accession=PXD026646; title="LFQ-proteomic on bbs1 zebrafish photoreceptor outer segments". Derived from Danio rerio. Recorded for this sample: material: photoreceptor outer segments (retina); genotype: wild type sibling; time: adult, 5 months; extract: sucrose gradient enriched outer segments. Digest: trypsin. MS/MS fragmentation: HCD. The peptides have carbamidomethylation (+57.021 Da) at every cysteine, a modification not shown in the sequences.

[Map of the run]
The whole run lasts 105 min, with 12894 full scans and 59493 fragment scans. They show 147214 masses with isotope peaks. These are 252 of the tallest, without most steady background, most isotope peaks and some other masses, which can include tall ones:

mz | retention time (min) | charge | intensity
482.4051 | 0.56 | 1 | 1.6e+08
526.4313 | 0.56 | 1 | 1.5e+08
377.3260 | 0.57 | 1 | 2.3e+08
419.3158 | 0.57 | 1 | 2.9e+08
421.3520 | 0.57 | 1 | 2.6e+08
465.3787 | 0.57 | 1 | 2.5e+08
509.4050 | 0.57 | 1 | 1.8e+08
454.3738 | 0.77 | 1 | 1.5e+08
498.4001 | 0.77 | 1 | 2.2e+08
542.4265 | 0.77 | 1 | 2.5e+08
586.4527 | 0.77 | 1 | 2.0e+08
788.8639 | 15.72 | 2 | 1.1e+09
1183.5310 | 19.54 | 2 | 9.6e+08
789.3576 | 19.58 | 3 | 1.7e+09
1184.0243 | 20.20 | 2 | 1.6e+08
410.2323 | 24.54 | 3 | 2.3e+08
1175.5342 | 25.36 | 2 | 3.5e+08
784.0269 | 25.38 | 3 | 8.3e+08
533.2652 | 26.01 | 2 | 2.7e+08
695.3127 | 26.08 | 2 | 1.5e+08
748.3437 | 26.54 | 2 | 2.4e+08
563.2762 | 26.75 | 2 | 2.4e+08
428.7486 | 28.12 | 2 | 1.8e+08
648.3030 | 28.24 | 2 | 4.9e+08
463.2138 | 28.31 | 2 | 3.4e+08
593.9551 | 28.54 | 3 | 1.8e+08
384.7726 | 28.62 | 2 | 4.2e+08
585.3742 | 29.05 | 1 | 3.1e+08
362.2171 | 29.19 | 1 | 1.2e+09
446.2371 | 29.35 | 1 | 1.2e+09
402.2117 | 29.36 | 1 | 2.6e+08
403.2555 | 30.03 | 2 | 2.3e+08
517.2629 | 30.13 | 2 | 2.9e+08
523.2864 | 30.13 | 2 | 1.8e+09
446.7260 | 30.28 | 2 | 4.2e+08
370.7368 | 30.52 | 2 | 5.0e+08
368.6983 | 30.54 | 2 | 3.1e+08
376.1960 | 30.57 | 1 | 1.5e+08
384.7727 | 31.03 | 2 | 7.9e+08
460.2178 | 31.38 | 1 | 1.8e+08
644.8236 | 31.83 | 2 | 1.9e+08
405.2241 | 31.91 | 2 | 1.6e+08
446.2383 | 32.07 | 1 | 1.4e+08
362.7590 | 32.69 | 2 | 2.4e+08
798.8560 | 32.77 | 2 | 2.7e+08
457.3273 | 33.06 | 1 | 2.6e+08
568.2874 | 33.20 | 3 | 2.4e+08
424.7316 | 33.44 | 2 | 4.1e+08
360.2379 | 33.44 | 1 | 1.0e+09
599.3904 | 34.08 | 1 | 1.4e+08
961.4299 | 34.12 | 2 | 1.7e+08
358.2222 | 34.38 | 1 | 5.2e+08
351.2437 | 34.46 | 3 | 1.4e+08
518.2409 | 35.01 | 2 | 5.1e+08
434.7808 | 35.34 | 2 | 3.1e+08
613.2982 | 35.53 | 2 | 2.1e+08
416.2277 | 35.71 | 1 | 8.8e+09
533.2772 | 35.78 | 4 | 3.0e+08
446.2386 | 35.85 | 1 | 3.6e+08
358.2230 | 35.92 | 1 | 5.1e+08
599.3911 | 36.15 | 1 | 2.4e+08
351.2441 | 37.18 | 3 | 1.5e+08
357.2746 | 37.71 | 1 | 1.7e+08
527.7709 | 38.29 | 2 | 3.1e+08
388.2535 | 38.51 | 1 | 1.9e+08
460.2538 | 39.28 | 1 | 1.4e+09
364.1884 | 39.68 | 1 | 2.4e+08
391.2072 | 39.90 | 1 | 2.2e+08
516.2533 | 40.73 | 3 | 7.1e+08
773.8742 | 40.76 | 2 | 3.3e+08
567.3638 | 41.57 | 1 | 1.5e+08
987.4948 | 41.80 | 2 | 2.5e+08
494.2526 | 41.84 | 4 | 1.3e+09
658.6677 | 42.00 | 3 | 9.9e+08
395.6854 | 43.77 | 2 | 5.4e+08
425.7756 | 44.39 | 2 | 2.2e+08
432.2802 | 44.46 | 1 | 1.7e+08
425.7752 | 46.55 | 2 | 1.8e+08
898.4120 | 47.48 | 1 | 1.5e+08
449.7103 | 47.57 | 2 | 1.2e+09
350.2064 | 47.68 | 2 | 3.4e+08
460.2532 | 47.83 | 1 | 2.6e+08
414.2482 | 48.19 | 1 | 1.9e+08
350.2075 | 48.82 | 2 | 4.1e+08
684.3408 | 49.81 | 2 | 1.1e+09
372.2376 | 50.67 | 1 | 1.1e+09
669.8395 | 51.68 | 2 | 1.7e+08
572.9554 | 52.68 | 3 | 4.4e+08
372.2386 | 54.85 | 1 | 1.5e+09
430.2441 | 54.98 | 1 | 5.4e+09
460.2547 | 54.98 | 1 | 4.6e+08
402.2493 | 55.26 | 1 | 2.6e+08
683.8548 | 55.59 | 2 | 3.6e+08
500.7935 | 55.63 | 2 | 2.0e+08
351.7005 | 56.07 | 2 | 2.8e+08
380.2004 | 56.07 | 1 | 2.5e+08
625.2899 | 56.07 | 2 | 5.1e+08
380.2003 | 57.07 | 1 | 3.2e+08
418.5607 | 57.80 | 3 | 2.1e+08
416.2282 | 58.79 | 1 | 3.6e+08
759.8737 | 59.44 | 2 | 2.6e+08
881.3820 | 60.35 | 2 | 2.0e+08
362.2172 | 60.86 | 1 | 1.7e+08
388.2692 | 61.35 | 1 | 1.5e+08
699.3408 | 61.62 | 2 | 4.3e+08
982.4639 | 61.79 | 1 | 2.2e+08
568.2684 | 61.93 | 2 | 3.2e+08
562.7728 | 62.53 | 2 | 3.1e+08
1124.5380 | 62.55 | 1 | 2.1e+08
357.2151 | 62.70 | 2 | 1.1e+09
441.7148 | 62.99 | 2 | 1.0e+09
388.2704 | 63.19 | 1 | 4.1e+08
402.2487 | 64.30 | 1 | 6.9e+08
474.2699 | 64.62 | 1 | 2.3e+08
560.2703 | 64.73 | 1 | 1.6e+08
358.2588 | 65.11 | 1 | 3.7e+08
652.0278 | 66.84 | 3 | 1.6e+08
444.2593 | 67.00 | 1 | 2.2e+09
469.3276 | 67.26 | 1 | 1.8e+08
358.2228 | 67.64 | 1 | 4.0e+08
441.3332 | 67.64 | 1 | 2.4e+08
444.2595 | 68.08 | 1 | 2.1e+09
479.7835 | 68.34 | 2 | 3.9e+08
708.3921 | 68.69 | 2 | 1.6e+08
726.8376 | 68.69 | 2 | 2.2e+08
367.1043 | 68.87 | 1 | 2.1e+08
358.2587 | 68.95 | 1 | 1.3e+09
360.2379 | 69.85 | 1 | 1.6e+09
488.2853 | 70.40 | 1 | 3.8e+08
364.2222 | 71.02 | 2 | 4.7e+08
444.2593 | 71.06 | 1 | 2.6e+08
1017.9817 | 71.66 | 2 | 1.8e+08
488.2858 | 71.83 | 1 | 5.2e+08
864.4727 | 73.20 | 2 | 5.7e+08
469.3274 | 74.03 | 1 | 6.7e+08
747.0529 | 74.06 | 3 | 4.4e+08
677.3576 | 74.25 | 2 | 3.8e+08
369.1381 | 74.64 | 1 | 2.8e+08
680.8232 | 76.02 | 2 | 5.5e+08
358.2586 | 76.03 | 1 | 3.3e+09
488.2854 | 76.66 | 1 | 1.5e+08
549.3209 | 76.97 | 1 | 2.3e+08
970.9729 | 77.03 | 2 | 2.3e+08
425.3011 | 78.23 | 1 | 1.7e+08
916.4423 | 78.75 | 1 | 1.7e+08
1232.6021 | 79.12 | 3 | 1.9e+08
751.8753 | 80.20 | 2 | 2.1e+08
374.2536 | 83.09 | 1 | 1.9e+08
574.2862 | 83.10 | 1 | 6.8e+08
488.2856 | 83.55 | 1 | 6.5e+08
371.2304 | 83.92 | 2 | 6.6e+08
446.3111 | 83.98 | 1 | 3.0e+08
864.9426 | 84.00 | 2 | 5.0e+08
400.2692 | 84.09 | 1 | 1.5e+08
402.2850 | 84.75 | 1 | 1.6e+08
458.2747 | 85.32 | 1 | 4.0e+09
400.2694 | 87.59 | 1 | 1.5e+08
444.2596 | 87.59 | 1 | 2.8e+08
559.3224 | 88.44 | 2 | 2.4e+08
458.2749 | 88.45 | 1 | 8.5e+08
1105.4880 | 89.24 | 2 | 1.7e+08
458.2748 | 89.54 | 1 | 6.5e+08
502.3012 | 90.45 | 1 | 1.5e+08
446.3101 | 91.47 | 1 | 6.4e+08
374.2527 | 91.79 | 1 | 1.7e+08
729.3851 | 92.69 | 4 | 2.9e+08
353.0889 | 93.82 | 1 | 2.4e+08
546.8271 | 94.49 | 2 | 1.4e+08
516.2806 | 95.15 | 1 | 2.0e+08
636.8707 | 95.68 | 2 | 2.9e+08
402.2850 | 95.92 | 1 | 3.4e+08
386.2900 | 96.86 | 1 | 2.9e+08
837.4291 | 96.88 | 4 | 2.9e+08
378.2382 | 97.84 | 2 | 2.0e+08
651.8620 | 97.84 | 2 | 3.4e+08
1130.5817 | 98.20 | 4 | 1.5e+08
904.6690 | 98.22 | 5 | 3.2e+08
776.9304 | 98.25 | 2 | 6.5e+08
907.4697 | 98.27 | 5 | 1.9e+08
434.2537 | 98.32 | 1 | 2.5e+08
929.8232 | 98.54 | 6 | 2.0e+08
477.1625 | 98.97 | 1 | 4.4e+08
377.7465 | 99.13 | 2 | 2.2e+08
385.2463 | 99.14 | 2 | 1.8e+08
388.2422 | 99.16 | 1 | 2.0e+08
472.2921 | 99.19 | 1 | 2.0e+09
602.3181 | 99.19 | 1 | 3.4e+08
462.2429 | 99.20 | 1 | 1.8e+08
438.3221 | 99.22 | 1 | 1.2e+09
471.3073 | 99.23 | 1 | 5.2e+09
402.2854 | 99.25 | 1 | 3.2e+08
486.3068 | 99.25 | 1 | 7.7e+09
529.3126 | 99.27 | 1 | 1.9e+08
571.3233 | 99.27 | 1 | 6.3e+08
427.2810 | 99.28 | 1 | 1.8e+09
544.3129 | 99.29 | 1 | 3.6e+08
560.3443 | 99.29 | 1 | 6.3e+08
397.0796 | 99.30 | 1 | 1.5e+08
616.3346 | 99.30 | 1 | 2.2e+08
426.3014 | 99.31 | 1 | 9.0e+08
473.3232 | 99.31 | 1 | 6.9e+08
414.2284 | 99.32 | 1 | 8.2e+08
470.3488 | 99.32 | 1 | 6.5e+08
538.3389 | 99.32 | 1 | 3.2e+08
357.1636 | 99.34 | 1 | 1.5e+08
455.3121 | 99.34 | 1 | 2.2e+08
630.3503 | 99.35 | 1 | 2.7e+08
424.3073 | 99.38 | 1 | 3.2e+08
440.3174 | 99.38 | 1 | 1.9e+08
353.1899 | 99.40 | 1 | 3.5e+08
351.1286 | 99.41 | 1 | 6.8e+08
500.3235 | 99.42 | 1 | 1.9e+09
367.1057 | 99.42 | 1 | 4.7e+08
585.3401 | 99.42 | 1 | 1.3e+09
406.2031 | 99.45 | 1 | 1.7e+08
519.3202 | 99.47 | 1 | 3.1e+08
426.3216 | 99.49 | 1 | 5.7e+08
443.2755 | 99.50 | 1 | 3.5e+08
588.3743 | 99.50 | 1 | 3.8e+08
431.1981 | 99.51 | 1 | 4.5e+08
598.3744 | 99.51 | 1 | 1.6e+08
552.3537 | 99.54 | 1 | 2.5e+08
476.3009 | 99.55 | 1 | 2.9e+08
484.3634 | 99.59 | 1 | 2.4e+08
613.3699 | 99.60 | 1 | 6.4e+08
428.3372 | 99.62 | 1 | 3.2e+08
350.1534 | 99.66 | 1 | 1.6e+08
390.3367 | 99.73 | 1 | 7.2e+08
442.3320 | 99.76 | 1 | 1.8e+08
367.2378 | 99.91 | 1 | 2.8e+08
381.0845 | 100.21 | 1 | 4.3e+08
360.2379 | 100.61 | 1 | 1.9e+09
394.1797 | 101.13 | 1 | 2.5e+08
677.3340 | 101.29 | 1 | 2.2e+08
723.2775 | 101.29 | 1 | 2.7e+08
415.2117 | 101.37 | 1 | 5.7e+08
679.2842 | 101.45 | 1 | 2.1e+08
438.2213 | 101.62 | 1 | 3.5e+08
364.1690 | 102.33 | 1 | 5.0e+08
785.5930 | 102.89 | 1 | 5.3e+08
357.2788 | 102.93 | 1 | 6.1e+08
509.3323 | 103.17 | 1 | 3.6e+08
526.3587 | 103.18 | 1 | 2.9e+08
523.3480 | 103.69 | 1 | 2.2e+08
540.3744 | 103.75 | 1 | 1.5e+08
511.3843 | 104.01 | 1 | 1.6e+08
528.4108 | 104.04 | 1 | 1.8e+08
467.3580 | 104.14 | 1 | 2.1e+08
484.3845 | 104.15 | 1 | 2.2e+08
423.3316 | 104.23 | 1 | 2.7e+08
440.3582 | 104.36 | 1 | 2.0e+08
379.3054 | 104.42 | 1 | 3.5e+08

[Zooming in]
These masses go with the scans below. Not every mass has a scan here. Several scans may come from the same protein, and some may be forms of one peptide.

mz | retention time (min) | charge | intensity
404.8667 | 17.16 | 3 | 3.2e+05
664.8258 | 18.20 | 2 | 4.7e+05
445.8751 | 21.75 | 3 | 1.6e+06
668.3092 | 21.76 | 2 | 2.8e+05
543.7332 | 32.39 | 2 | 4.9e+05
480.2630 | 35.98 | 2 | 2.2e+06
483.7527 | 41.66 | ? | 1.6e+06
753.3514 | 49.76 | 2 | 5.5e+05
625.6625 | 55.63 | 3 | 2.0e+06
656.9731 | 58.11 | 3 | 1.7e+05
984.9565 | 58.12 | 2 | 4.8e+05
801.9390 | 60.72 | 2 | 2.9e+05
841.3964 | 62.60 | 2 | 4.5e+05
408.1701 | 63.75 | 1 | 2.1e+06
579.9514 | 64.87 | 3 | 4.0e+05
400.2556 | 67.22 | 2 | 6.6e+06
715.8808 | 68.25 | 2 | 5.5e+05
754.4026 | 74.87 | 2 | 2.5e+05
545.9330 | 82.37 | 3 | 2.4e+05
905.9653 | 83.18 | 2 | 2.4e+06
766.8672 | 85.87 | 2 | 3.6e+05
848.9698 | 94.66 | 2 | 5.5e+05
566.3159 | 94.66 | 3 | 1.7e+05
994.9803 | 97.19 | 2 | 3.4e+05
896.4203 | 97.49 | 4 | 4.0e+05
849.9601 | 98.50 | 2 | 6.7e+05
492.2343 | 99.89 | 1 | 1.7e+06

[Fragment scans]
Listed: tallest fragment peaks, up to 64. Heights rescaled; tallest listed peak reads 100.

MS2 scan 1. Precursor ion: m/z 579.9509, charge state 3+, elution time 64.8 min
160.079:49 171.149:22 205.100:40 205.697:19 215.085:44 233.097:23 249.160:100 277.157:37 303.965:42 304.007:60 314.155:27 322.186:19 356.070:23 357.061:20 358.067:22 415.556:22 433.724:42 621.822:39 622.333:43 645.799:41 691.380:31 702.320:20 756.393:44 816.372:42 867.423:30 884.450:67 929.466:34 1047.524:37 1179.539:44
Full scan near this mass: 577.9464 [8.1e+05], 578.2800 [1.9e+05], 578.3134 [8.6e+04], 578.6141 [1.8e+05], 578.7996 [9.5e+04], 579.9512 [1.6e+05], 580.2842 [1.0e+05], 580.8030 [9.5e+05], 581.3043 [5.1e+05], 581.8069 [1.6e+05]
Candidate: MTVVQSYINDQHFR [fairly confident]
From: Plasma membrane calcium-transporting ATPase 3b isoform X4 (atp2b3b, A0AC58IK04)
Explained peaks: a2 = 205.100 | b2-H2O = 215.085 | b2 = 233.097 | b3-H2O = 314.155 | y2 = 322.186 | y10-NH3++ = 645.799 | y5 = 702.320 | y6 = 816.372 | y7 = 929.466 | y9 = 1179.539

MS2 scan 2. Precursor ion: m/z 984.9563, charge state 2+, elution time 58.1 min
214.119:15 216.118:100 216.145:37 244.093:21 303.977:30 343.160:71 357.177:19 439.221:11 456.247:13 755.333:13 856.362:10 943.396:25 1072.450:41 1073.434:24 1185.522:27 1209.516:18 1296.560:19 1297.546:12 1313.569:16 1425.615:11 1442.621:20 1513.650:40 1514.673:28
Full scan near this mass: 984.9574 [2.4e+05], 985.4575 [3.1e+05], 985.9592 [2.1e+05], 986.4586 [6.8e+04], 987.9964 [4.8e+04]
Candidate: VNEIAEQLESTNSDYEK [confident]
From: 60 kDa heat shock protein, mitochondrial (hspd1, Q803B0)
Explained peaks: b2 = 214.119 | internal-NE = 244.093 | b3 = 343.160 | internal-NEI = 357.177 | y3 = 439.221 | b4 = 456.247 | y6 = 755.333 | y7 = 856.362 | y8 = 943.396 | y9 = 1072.450 | y10 = 1185.522 | y11-NH3 = 1296.560 | y11 = 1313.569 | y12-NH3 = 1425.615 | y12 = 1442.621 | y13 = 1513.650

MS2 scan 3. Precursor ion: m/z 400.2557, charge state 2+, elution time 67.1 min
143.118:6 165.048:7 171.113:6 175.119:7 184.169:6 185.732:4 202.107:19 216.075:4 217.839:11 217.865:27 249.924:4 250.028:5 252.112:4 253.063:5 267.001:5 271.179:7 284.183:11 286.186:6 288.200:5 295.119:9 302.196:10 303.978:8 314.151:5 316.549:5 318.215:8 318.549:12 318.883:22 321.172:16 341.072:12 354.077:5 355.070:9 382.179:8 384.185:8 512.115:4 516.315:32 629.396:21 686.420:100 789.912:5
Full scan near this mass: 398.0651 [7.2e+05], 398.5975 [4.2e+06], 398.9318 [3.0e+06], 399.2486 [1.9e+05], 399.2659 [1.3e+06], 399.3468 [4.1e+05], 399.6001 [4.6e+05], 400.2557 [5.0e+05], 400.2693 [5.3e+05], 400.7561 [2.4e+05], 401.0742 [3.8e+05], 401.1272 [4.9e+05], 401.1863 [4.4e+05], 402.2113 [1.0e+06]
Candidate: IGIDIIR [fairly confident]
From: 60 kDa heat shock protein, mitochondrial (hspd1, Q803B0)
Explained peaks: a2 = 143.118 | b2 = 171.113 | y1 = 175.119 | y2-NH3 = 271.179 | y2 = 288.200 | y4 = 516.315 | y5 = 629.396 | y6 = 686.420

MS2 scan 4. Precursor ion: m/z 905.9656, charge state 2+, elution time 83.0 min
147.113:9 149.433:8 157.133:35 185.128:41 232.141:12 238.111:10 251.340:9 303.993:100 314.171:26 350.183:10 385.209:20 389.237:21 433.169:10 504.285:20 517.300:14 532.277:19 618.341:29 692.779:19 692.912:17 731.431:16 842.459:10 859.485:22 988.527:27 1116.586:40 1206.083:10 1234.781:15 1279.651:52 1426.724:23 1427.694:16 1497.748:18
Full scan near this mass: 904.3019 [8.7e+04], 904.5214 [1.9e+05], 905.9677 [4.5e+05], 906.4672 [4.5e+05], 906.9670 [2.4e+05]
Candidate: ALEAFYQEQITQLEK [confident]
From: MICOS complex subunit mic25a (chchd6a, Q63ZW2)
Explained peaks: y1 = 147.113 | a2 = 157.133 | b2 = 185.128 | b3 = 314.171 | b4 = 385.209 | y3 = 389.237 | y4 = 517.300 | b5 = 532.277 | y5 = 618.341 | y6 = 731.431 | y7-NH3 = 842.459 | y7 = 859.485 | y8 = 988.527 | y9 = 1116.586 | y10 = 1279.651 | y11 = 1426.724 | y12 = 1497.748

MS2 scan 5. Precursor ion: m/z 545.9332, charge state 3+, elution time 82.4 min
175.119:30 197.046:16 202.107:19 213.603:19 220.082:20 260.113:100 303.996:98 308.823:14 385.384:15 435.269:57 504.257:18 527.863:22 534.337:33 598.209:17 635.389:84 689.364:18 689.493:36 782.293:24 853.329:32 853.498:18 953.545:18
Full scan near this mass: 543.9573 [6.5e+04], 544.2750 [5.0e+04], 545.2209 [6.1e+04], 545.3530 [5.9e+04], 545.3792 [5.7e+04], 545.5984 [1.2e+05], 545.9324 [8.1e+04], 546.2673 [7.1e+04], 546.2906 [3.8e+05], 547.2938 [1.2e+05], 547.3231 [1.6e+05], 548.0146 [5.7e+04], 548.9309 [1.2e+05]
Candidate: SPHDDTEAFTVFLR as its M+1 isotope [fairly confident]
From: Proton-coupled zinc antiporter SLC30A9, mitochondrial (slc30a9, Q5PQZ3)
Explained peaks: y1 = 175.119 | y3 = 435.269 | y4 = 534.337 | y5 = 635.389 | b7 = 782.293 | b8 = 853.329 | y7 = 853.498

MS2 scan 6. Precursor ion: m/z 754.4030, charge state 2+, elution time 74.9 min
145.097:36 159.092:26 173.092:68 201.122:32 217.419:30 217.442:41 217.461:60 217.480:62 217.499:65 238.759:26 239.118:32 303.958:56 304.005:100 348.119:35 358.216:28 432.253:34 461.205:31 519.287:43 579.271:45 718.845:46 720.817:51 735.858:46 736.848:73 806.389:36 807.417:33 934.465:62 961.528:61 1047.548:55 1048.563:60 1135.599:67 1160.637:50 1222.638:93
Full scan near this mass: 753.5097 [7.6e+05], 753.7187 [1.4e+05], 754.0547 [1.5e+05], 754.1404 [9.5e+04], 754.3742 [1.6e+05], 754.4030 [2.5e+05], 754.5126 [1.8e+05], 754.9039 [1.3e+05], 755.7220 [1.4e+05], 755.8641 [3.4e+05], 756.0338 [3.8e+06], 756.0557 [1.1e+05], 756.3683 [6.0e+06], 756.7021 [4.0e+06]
Candidate: TALSSSTDLLSLSGR [confident]
From: Isoleucine--tRNA ligase, cytoplasmic (iars1, A0A8N7UZX0)
Explained peaks: a2 = 145.097 | b2 = 173.092 | y4 = 432.253 | y5 = 519.287 | y9 = 961.528 | y10 = 1048.563 | y11 = 1135.599 | y12 = 1222.638

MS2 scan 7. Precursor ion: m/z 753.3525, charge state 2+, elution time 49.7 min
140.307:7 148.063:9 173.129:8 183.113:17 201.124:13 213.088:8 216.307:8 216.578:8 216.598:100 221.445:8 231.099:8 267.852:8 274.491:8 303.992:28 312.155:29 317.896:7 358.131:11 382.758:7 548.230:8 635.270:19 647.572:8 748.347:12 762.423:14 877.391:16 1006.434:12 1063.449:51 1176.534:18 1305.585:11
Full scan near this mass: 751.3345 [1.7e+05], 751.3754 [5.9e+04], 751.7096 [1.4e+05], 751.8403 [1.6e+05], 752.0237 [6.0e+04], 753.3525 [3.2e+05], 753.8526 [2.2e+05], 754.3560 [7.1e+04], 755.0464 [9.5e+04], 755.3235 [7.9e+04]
Candidate: VTELGEELSDEER [confident]
From: 14-3-3 protein zeta/delta (ywhaz, B8JLJ3)
Explained peaks: a2 = 173.129 | b2-H2O = 183.113 | b2 = 201.124 | internal-TE-H2O = 213.088 | internal-TE = 231.099 | b3-H2O = 312.155 | y4 = 548.230 | y5 = 635.270 | y6 = 748.347 | y7 = 877.391 | y8 = 1006.434 | y9 = 1063.449 | y10 = 1176.534 | y11 = 1305.585

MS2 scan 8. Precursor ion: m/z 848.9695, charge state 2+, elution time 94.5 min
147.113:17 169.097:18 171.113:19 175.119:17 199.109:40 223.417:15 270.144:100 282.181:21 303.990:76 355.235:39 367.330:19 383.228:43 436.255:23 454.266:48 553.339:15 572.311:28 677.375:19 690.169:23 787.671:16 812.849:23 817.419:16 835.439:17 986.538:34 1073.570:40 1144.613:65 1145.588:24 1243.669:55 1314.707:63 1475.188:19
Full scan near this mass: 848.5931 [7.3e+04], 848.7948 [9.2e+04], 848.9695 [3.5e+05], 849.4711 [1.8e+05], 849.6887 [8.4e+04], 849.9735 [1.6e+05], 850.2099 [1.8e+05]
Candidate: TPAIAVASGPFIYVYK [confident]
From: BBSome complex member BBS1 (bbs1, A4QP86)
Explained peaks: y1 = 147.113 | internal-PA = 169.097 | a2 = 171.113 | b2 = 199.109 | b3 = 270.144 | internal-PAI = 282.181 | a4 = 355.235 | b4 = 383.228 | b5-H2O = 436.255 | b5 = 454.266 | b6 = 553.339 | y4 = 572.311 | y8 = 986.538 | y9 = 1073.570 | y10 = 1144.613 | y11 = 1243.669 | y12 = 1314.707

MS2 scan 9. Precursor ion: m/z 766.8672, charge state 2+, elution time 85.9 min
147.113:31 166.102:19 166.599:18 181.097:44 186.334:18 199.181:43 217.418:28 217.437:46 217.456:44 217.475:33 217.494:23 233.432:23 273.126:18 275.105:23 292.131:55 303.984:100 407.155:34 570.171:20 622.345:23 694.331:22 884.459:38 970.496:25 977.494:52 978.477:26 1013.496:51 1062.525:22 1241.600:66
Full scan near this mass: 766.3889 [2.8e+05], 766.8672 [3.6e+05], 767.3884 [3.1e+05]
Candidate: YQDIEFDLQSFK [confident]
From: Uncharacterized protein LOC619255 precursor (cndp1, A0A8M1P6T9)
Explained peaks: y1 = 147.113 | b2-NH3 = 275.105 | b2 = 292.131 | b3 = 407.155 | y5 = 622.345 | y7 = 884.459 | y8 = 1013.496 | y10 = 1241.600

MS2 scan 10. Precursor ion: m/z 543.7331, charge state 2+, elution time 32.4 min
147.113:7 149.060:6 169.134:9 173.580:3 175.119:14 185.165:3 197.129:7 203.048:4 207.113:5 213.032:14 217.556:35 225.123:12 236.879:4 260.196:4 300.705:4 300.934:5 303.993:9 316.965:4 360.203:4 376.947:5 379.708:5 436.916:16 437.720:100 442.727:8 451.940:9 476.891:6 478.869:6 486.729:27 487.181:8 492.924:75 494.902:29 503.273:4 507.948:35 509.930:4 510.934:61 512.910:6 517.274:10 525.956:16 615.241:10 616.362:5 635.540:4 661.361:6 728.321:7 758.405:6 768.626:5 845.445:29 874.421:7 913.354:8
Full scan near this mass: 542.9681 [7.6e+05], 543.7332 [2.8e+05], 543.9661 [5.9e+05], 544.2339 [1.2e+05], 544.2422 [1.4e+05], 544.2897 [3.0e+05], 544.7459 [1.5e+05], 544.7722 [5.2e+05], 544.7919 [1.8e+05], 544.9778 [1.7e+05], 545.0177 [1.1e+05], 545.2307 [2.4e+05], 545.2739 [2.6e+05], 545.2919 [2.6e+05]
Candidate: no peptide assigned

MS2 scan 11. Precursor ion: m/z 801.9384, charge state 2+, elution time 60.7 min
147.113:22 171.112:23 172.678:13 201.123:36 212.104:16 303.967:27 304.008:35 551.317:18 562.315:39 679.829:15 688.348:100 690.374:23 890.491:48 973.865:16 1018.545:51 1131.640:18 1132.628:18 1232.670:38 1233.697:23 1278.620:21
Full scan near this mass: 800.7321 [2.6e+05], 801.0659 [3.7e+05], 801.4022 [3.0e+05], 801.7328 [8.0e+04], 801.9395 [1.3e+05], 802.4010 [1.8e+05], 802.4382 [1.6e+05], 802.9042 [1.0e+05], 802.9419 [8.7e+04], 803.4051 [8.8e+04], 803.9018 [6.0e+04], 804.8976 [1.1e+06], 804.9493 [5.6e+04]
Candidate: VAAETLQSLQGSTGLK [confident]
From: Septin-8-B (sept8b, A4FUM1)
Explained peaks: y1 = 147.113 | b2 = 171.112 | internal-SL = 201.123 | y6 = 562.315 | y7 = 690.374 | y9 = 890.491 | y10 = 1018.545 | y11 = 1131.640 | y12 = 1232.670

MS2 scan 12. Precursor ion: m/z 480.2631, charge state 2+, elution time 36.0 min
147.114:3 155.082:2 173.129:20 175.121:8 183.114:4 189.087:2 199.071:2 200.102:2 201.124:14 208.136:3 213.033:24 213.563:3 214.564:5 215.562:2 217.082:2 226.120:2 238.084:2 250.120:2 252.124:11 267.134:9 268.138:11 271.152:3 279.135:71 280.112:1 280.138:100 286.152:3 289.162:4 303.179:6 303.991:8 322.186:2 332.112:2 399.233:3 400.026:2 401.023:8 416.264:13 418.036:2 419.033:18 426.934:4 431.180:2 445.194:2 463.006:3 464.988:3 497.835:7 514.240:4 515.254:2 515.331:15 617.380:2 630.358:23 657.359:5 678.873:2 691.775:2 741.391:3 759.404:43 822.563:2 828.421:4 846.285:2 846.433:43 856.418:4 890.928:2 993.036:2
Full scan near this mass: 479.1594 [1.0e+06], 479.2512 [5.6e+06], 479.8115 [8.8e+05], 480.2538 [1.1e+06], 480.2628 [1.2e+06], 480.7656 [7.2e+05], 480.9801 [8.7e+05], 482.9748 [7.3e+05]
Candidate: LSEDVLQR [confident]
From: MICOS complex subunit mic25a (chchd6a, Q63ZW2)
Explained peaks: a2 = 173.129 | y1 = 175.121 | b2-H2O = 183.114 | b2 = 201.124 | y2-NH3 = 286.152 | y2 = 303.179 | internal-SED = 332.112 | y3-NH3 = 399.233 | y3 = 416.264 | internal-SEDV = 431.180 | b4 = 445.194 | y4 = 515.331 | y5 = 630.358 | y6-H2O = 741.391 | y6 = 759.404 | y7-H2O = 828.421 | y7 = 846.433

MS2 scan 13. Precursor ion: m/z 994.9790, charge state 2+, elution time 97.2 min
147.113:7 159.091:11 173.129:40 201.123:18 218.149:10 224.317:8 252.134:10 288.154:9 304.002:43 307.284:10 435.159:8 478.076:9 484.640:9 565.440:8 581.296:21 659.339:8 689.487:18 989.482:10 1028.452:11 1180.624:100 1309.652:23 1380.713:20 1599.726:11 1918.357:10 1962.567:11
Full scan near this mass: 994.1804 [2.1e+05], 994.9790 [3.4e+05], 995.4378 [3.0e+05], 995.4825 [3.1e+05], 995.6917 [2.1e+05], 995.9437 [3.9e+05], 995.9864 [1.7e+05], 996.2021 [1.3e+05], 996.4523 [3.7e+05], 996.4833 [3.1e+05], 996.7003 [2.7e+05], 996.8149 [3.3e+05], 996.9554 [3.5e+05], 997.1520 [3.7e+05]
Candidate: SLSSSM[Oxidation]AEPEFLLTDFAK [fairly confident]
From: E1 ubiquitin-activating enzyme (uba1, A0A8M2B975)
Explained peaks: y1 = 147.113 | a2 = 173.129 | b2 = 201.123 | y2 = 218.149 | b3 = 288.154 | y5 = 581.296 | y10 = 1180.624 | y11 = 1309.652 | y12 = 1380.713

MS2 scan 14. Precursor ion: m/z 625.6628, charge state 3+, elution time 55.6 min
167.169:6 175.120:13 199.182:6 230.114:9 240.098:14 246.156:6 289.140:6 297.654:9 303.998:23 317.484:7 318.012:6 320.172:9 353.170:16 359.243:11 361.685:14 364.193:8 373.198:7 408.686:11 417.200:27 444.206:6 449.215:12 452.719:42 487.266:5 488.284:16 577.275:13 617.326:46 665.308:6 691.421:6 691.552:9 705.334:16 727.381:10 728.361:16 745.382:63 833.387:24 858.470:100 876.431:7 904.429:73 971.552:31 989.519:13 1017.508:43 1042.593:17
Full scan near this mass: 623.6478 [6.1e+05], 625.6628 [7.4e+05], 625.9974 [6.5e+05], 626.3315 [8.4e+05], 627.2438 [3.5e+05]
Candidate: RYEQQQAIIQEELAR [confident]
From: MICOS complex subunit mic25a (chchd6a, Q63ZW2)
Explained peaks: y1 = 175.120 | y2 = 246.156 | b4++ = 289.140 | b2 = 320.172 | b5++ = 353.170 | y3 = 359.243 | y6-H2O++ = 364.193 | y6++ = 373.198 | b6-NH3++ = 408.686 | b6++ = 417.200 | b7-NH3++ = 444.206 | b3 = 449.215 | b7++ = 452.719 | y4 = 488.284 | b4 = 577.275 | y5 = 617.326 | b5 = 705.334 | y6-H2O = 727.381 | y6-NH3 = 728.361 | y6 = 745.382 | b6 = 833.387 | y7 = 858.470 | a7 = 876.431 | b7 = 904.429 | y8 = 971.552 | a8 = 989.519 | b8 = 1017.508 | y9 = 1042.593

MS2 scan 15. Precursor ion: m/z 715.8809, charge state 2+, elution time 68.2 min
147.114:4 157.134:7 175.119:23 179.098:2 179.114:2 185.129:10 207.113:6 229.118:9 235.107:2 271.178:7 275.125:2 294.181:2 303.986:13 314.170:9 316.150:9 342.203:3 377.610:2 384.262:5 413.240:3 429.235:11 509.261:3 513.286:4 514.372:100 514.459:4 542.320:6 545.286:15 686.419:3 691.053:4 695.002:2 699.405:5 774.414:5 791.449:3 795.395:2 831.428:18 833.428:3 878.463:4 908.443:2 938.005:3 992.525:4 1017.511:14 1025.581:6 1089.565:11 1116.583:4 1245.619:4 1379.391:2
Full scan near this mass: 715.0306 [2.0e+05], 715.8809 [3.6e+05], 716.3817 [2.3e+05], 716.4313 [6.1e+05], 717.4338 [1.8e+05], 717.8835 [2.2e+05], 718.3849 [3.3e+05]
Candidate: ALEVWGSQEALAR as its M+1 isotope [fairly confident]
From: Proton-coupled zinc antiporter SLC30A9, mitochondrial (slc30a9, Q5PQZ3)
Explained peaks: a2 = 157.134 | y1 = 175.119 | b2 = 185.129 | b3 = 314.170 | internal-LEV = 342.203 | b4 = 413.240 | y9++ = 509.261 | y7 = 774.414 | y8 = 831.428 | y9 = 1017.511 | y10 = 1116.583 | y11 = 1245.619

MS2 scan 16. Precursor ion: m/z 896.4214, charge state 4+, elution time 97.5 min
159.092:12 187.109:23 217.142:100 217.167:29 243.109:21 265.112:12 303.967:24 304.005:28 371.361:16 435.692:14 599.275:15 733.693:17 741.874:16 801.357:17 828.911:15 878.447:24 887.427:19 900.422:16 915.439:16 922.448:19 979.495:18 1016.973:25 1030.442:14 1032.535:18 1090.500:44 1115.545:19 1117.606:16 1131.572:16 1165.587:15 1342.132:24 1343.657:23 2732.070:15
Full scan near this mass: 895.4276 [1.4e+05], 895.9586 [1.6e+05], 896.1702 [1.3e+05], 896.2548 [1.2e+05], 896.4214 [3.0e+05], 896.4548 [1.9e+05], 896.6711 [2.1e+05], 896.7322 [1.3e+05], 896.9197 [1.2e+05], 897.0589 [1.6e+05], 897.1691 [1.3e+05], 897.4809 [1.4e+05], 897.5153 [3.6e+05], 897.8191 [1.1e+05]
Candidate: NQLQDMAVSTGGTVFGDEAM[Oxidation]GLALEDIQAHDFGK as its M+1 isotope [tentative]
From: 60 kDa heat shock protein, mitochondrial (hspd1, Q803B0), if the peptide is right
Explained peaks: y2-NH3 = 187.109 | b2 = 243.109 | b5 = 599.275 | b7 = 801.357 | b8 = 900.422 | y19++ = 1016.973 | y20++ = 1090.500 | y12 = 1343.657

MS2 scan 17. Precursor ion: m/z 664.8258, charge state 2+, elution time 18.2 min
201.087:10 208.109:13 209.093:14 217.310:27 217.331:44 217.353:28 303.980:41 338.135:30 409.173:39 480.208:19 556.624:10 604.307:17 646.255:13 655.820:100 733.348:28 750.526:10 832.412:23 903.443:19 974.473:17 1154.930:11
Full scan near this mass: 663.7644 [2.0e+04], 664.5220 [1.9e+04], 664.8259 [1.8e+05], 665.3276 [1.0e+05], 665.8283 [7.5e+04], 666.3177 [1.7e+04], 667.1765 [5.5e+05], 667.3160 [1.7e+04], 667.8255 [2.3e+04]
Candidate: QPEAAVETNQNK [fairly confident]
From: Plasma membrane calcium-transporting ATPase 3b isoform X4 (atp2b3b, A0AC58IK04)
Explained peaks: internal-EA = 201.087 | b2-H2O = 208.109 | b2-NH3 = 209.093 | b3-NH3 = 338.135 | b4-NH3 = 409.173 | b5-NH3 = 480.208 | y5 = 604.307 | prec-H2O++ = 655.820 | y6 = 733.348 | y7 = 832.412 | y8 = 903.443 | y9 = 974.473

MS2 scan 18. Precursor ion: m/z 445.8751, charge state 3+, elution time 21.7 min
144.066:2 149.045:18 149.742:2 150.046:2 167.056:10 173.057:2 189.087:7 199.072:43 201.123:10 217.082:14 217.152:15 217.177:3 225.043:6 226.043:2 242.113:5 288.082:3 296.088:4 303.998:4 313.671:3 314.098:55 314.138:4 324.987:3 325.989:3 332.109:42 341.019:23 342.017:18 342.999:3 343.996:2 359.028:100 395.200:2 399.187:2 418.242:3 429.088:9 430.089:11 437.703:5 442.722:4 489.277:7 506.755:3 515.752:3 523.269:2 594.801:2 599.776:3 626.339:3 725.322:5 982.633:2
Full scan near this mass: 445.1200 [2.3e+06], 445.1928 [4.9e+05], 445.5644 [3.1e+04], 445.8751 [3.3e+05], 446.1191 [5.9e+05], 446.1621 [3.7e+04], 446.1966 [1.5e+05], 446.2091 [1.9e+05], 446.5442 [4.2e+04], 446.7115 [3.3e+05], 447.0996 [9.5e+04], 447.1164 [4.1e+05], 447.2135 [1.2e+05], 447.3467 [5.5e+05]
Candidate: M[Oxidation]SAEQFHAAATR [fairly confident]
From: MICOS complex subunit mic25a (chchd6a, Q63ZW2)
Explained peaks: b3-CH4SO = 242.113 | y6++ = 313.671 | y4 = 418.242 | y8-NH3++ = 442.722 | y5 = 489.277 | y9-H2O++ = 506.755 | y9++ = 515.752 | y11++ = 594.801 | y6 = 626.339

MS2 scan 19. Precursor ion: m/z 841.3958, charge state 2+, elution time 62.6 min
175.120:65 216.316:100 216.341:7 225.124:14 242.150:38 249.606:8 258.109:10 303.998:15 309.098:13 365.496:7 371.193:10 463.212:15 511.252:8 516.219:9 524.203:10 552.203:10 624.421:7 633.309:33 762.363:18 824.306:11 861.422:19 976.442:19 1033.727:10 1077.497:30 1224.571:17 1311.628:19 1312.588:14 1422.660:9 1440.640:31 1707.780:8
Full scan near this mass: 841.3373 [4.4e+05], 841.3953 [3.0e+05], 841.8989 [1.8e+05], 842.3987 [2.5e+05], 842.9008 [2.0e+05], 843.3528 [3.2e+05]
Candidate: IQESFTDVEGLCQR [confident]
From: Plasma membrane calcium-transporting ATPase 3b isoform X4 (atp2b3b, A0AC58IK04)
Explained peaks: y1 = 175.120 | b2-NH3 = 225.124 | b2 = 242.150 | internal-QE = 258.109 | b3 = 371.193 | y3 = 463.212 | y5 = 633.309 | y6 = 762.363 | y7 = 861.422 | y8 = 976.442 | y9 = 1077.497 | y10 = 1224.571 | y12-H2O = 1422.660 | y12 = 1440.640

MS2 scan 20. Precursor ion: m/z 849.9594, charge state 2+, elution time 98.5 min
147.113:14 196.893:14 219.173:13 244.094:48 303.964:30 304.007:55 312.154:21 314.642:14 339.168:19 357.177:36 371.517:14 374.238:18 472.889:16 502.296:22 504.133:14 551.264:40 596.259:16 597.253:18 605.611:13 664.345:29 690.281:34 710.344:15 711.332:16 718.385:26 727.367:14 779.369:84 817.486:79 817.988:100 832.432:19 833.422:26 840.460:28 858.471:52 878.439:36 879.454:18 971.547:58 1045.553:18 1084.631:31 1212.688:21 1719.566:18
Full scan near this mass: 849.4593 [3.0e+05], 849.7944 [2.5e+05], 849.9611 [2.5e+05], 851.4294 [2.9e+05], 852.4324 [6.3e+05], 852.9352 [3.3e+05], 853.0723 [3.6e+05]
Candidate: QDIEQILNEIQQVK as its M+1 isotope [confident]
From: Proton-coupled zinc antiporter SLC30A9, mitochondrial (slc30a9, Q5PQZ3)
Explained peaks: y1 = 147.113 | b2 = 244.094 | b3-H2O = 339.168 | b3 = 357.177 | y3 = 374.238 | y4 = 502.296 | b5-H2O = 596.259 | b5-NH3 = 597.253 | b6-NH3 = 710.344 | b6 = 727.367 | b7 = 840.460 | y7 = 858.471 | y8 = 971.547 | y9 = 1084.631 | y10 = 1212.688

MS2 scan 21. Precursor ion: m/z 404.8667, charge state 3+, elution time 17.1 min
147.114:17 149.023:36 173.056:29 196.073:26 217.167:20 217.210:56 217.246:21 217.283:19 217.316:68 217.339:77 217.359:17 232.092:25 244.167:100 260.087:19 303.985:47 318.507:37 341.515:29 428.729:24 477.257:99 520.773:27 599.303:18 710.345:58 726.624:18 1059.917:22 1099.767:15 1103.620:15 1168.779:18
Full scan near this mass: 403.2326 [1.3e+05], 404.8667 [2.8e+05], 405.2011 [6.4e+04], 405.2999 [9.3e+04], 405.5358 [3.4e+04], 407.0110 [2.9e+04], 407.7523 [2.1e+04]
Candidate: DGSPTRPEEPK [confident]
From: Proton-coupled zinc antiporter SLC30A9, mitochondrial (slc30a9, Q5PQZ3)
Explained peaks: y1 = 147.114 | b2 = 173.056 | a3 = 232.092 | y2 = 244.167 | b3 = 260.087 | y8+++ = 318.507 | y7++ = 428.729 | y8++ = 477.257 | y9++ = 520.773 | y5 = 599.303 | internal-PTRPEE = 710.345

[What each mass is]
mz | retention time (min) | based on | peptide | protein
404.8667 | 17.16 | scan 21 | DGSPTRPEEPK | slc30a9
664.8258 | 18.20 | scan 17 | QPEAAVETNQNK | atp2b3b
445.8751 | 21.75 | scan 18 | M[Oxidation]SAEQFHAAATR | chchd6a
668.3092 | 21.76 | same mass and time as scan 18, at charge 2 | M[Oxidation]SAEQFHAAATR | chchd6a
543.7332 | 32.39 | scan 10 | no label | -
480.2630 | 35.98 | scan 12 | LSEDVLQR | chchd6a
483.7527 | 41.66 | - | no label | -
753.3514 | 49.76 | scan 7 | VTELGEELSDEER | ywhaz
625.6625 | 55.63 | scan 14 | RYEQQQAIIQEELAR | chchd6a
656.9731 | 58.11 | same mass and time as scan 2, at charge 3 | VNEIAEQLESTNSDYEK | hspd1
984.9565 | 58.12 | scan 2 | VNEIAEQLESTNSDYEK | hspd1
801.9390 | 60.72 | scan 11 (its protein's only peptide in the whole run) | VAAETLQSLQGSTGLK | sept8b (rests on one peptide)
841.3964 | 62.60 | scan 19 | IQESFTDVEGLCQR | atp2b3b
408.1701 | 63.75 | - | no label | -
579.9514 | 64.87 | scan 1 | MTVVQSYINDQHFR | atp2b3b
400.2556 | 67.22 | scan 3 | IGIDIIR | hspd1
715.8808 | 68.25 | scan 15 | ALEVWGSQEALAR as its M+1 isotope | slc30a9
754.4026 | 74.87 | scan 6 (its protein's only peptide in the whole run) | TALSSSTDLLSLSGR | iars1 (rests on one peptide)
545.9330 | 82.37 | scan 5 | SPHDDTEAFTVFLR as its M+1 isotope | slc30a9
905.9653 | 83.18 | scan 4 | ALEAFYQEQITQLEK | chchd6a
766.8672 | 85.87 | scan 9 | YQDIEFDLQSFK | cndp1
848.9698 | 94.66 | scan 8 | TPAIAVASGPFIYVYK | bbs1
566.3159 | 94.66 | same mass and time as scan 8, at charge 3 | TPAIAVASGPFIYVYK | bbs1
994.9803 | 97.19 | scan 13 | SLSSSM[Oxidation]AEPEFLLTDFAK | uba1
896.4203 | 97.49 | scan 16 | NQLQDMAVSTGGTVFGDEAM[Oxidation]GLALEDIQAHDFGK as its M+1 isotope (uncertain) | hspd1, if the peptide is right
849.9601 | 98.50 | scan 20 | QDIEQILNEIQQVK as its M+1 isotope | slc30a9
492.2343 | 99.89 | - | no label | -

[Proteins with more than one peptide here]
- Scans 1, 17 and 19: 3 peptides of Plasma membrane calcium-transporting ATPase 3b isoform X4 (atp2b3b, A0AC58IK04). These scans cover residues 56-69, 333-344 and 508-521 of its 1198 residues.
- Scans 2 and 3: 2 peptides of 60 kDa heat shock protein, mitochondrial (hspd1, Q803B0). These scans cover residues 371-387 and 463-469 of its 575 residues. Scan 16 may belong here too.
- Scans 4, 12, 14 and 18: 4 peptides of MICOS complex subunit mic25a (chchd6a, Q63ZW2). These scans cover residues 29-36, 87-101, 148-162 and 170-181 of its 239 residues.
- Scans 5, 15, 20 and 21: 4 peptides of Proton-coupled zinc antiporter SLC30A9, mitochondrial (slc30a9, Q5PQZ3). These scans cover residues 75-85, 162-175, 182-194 and 514-527 of its 573 residues.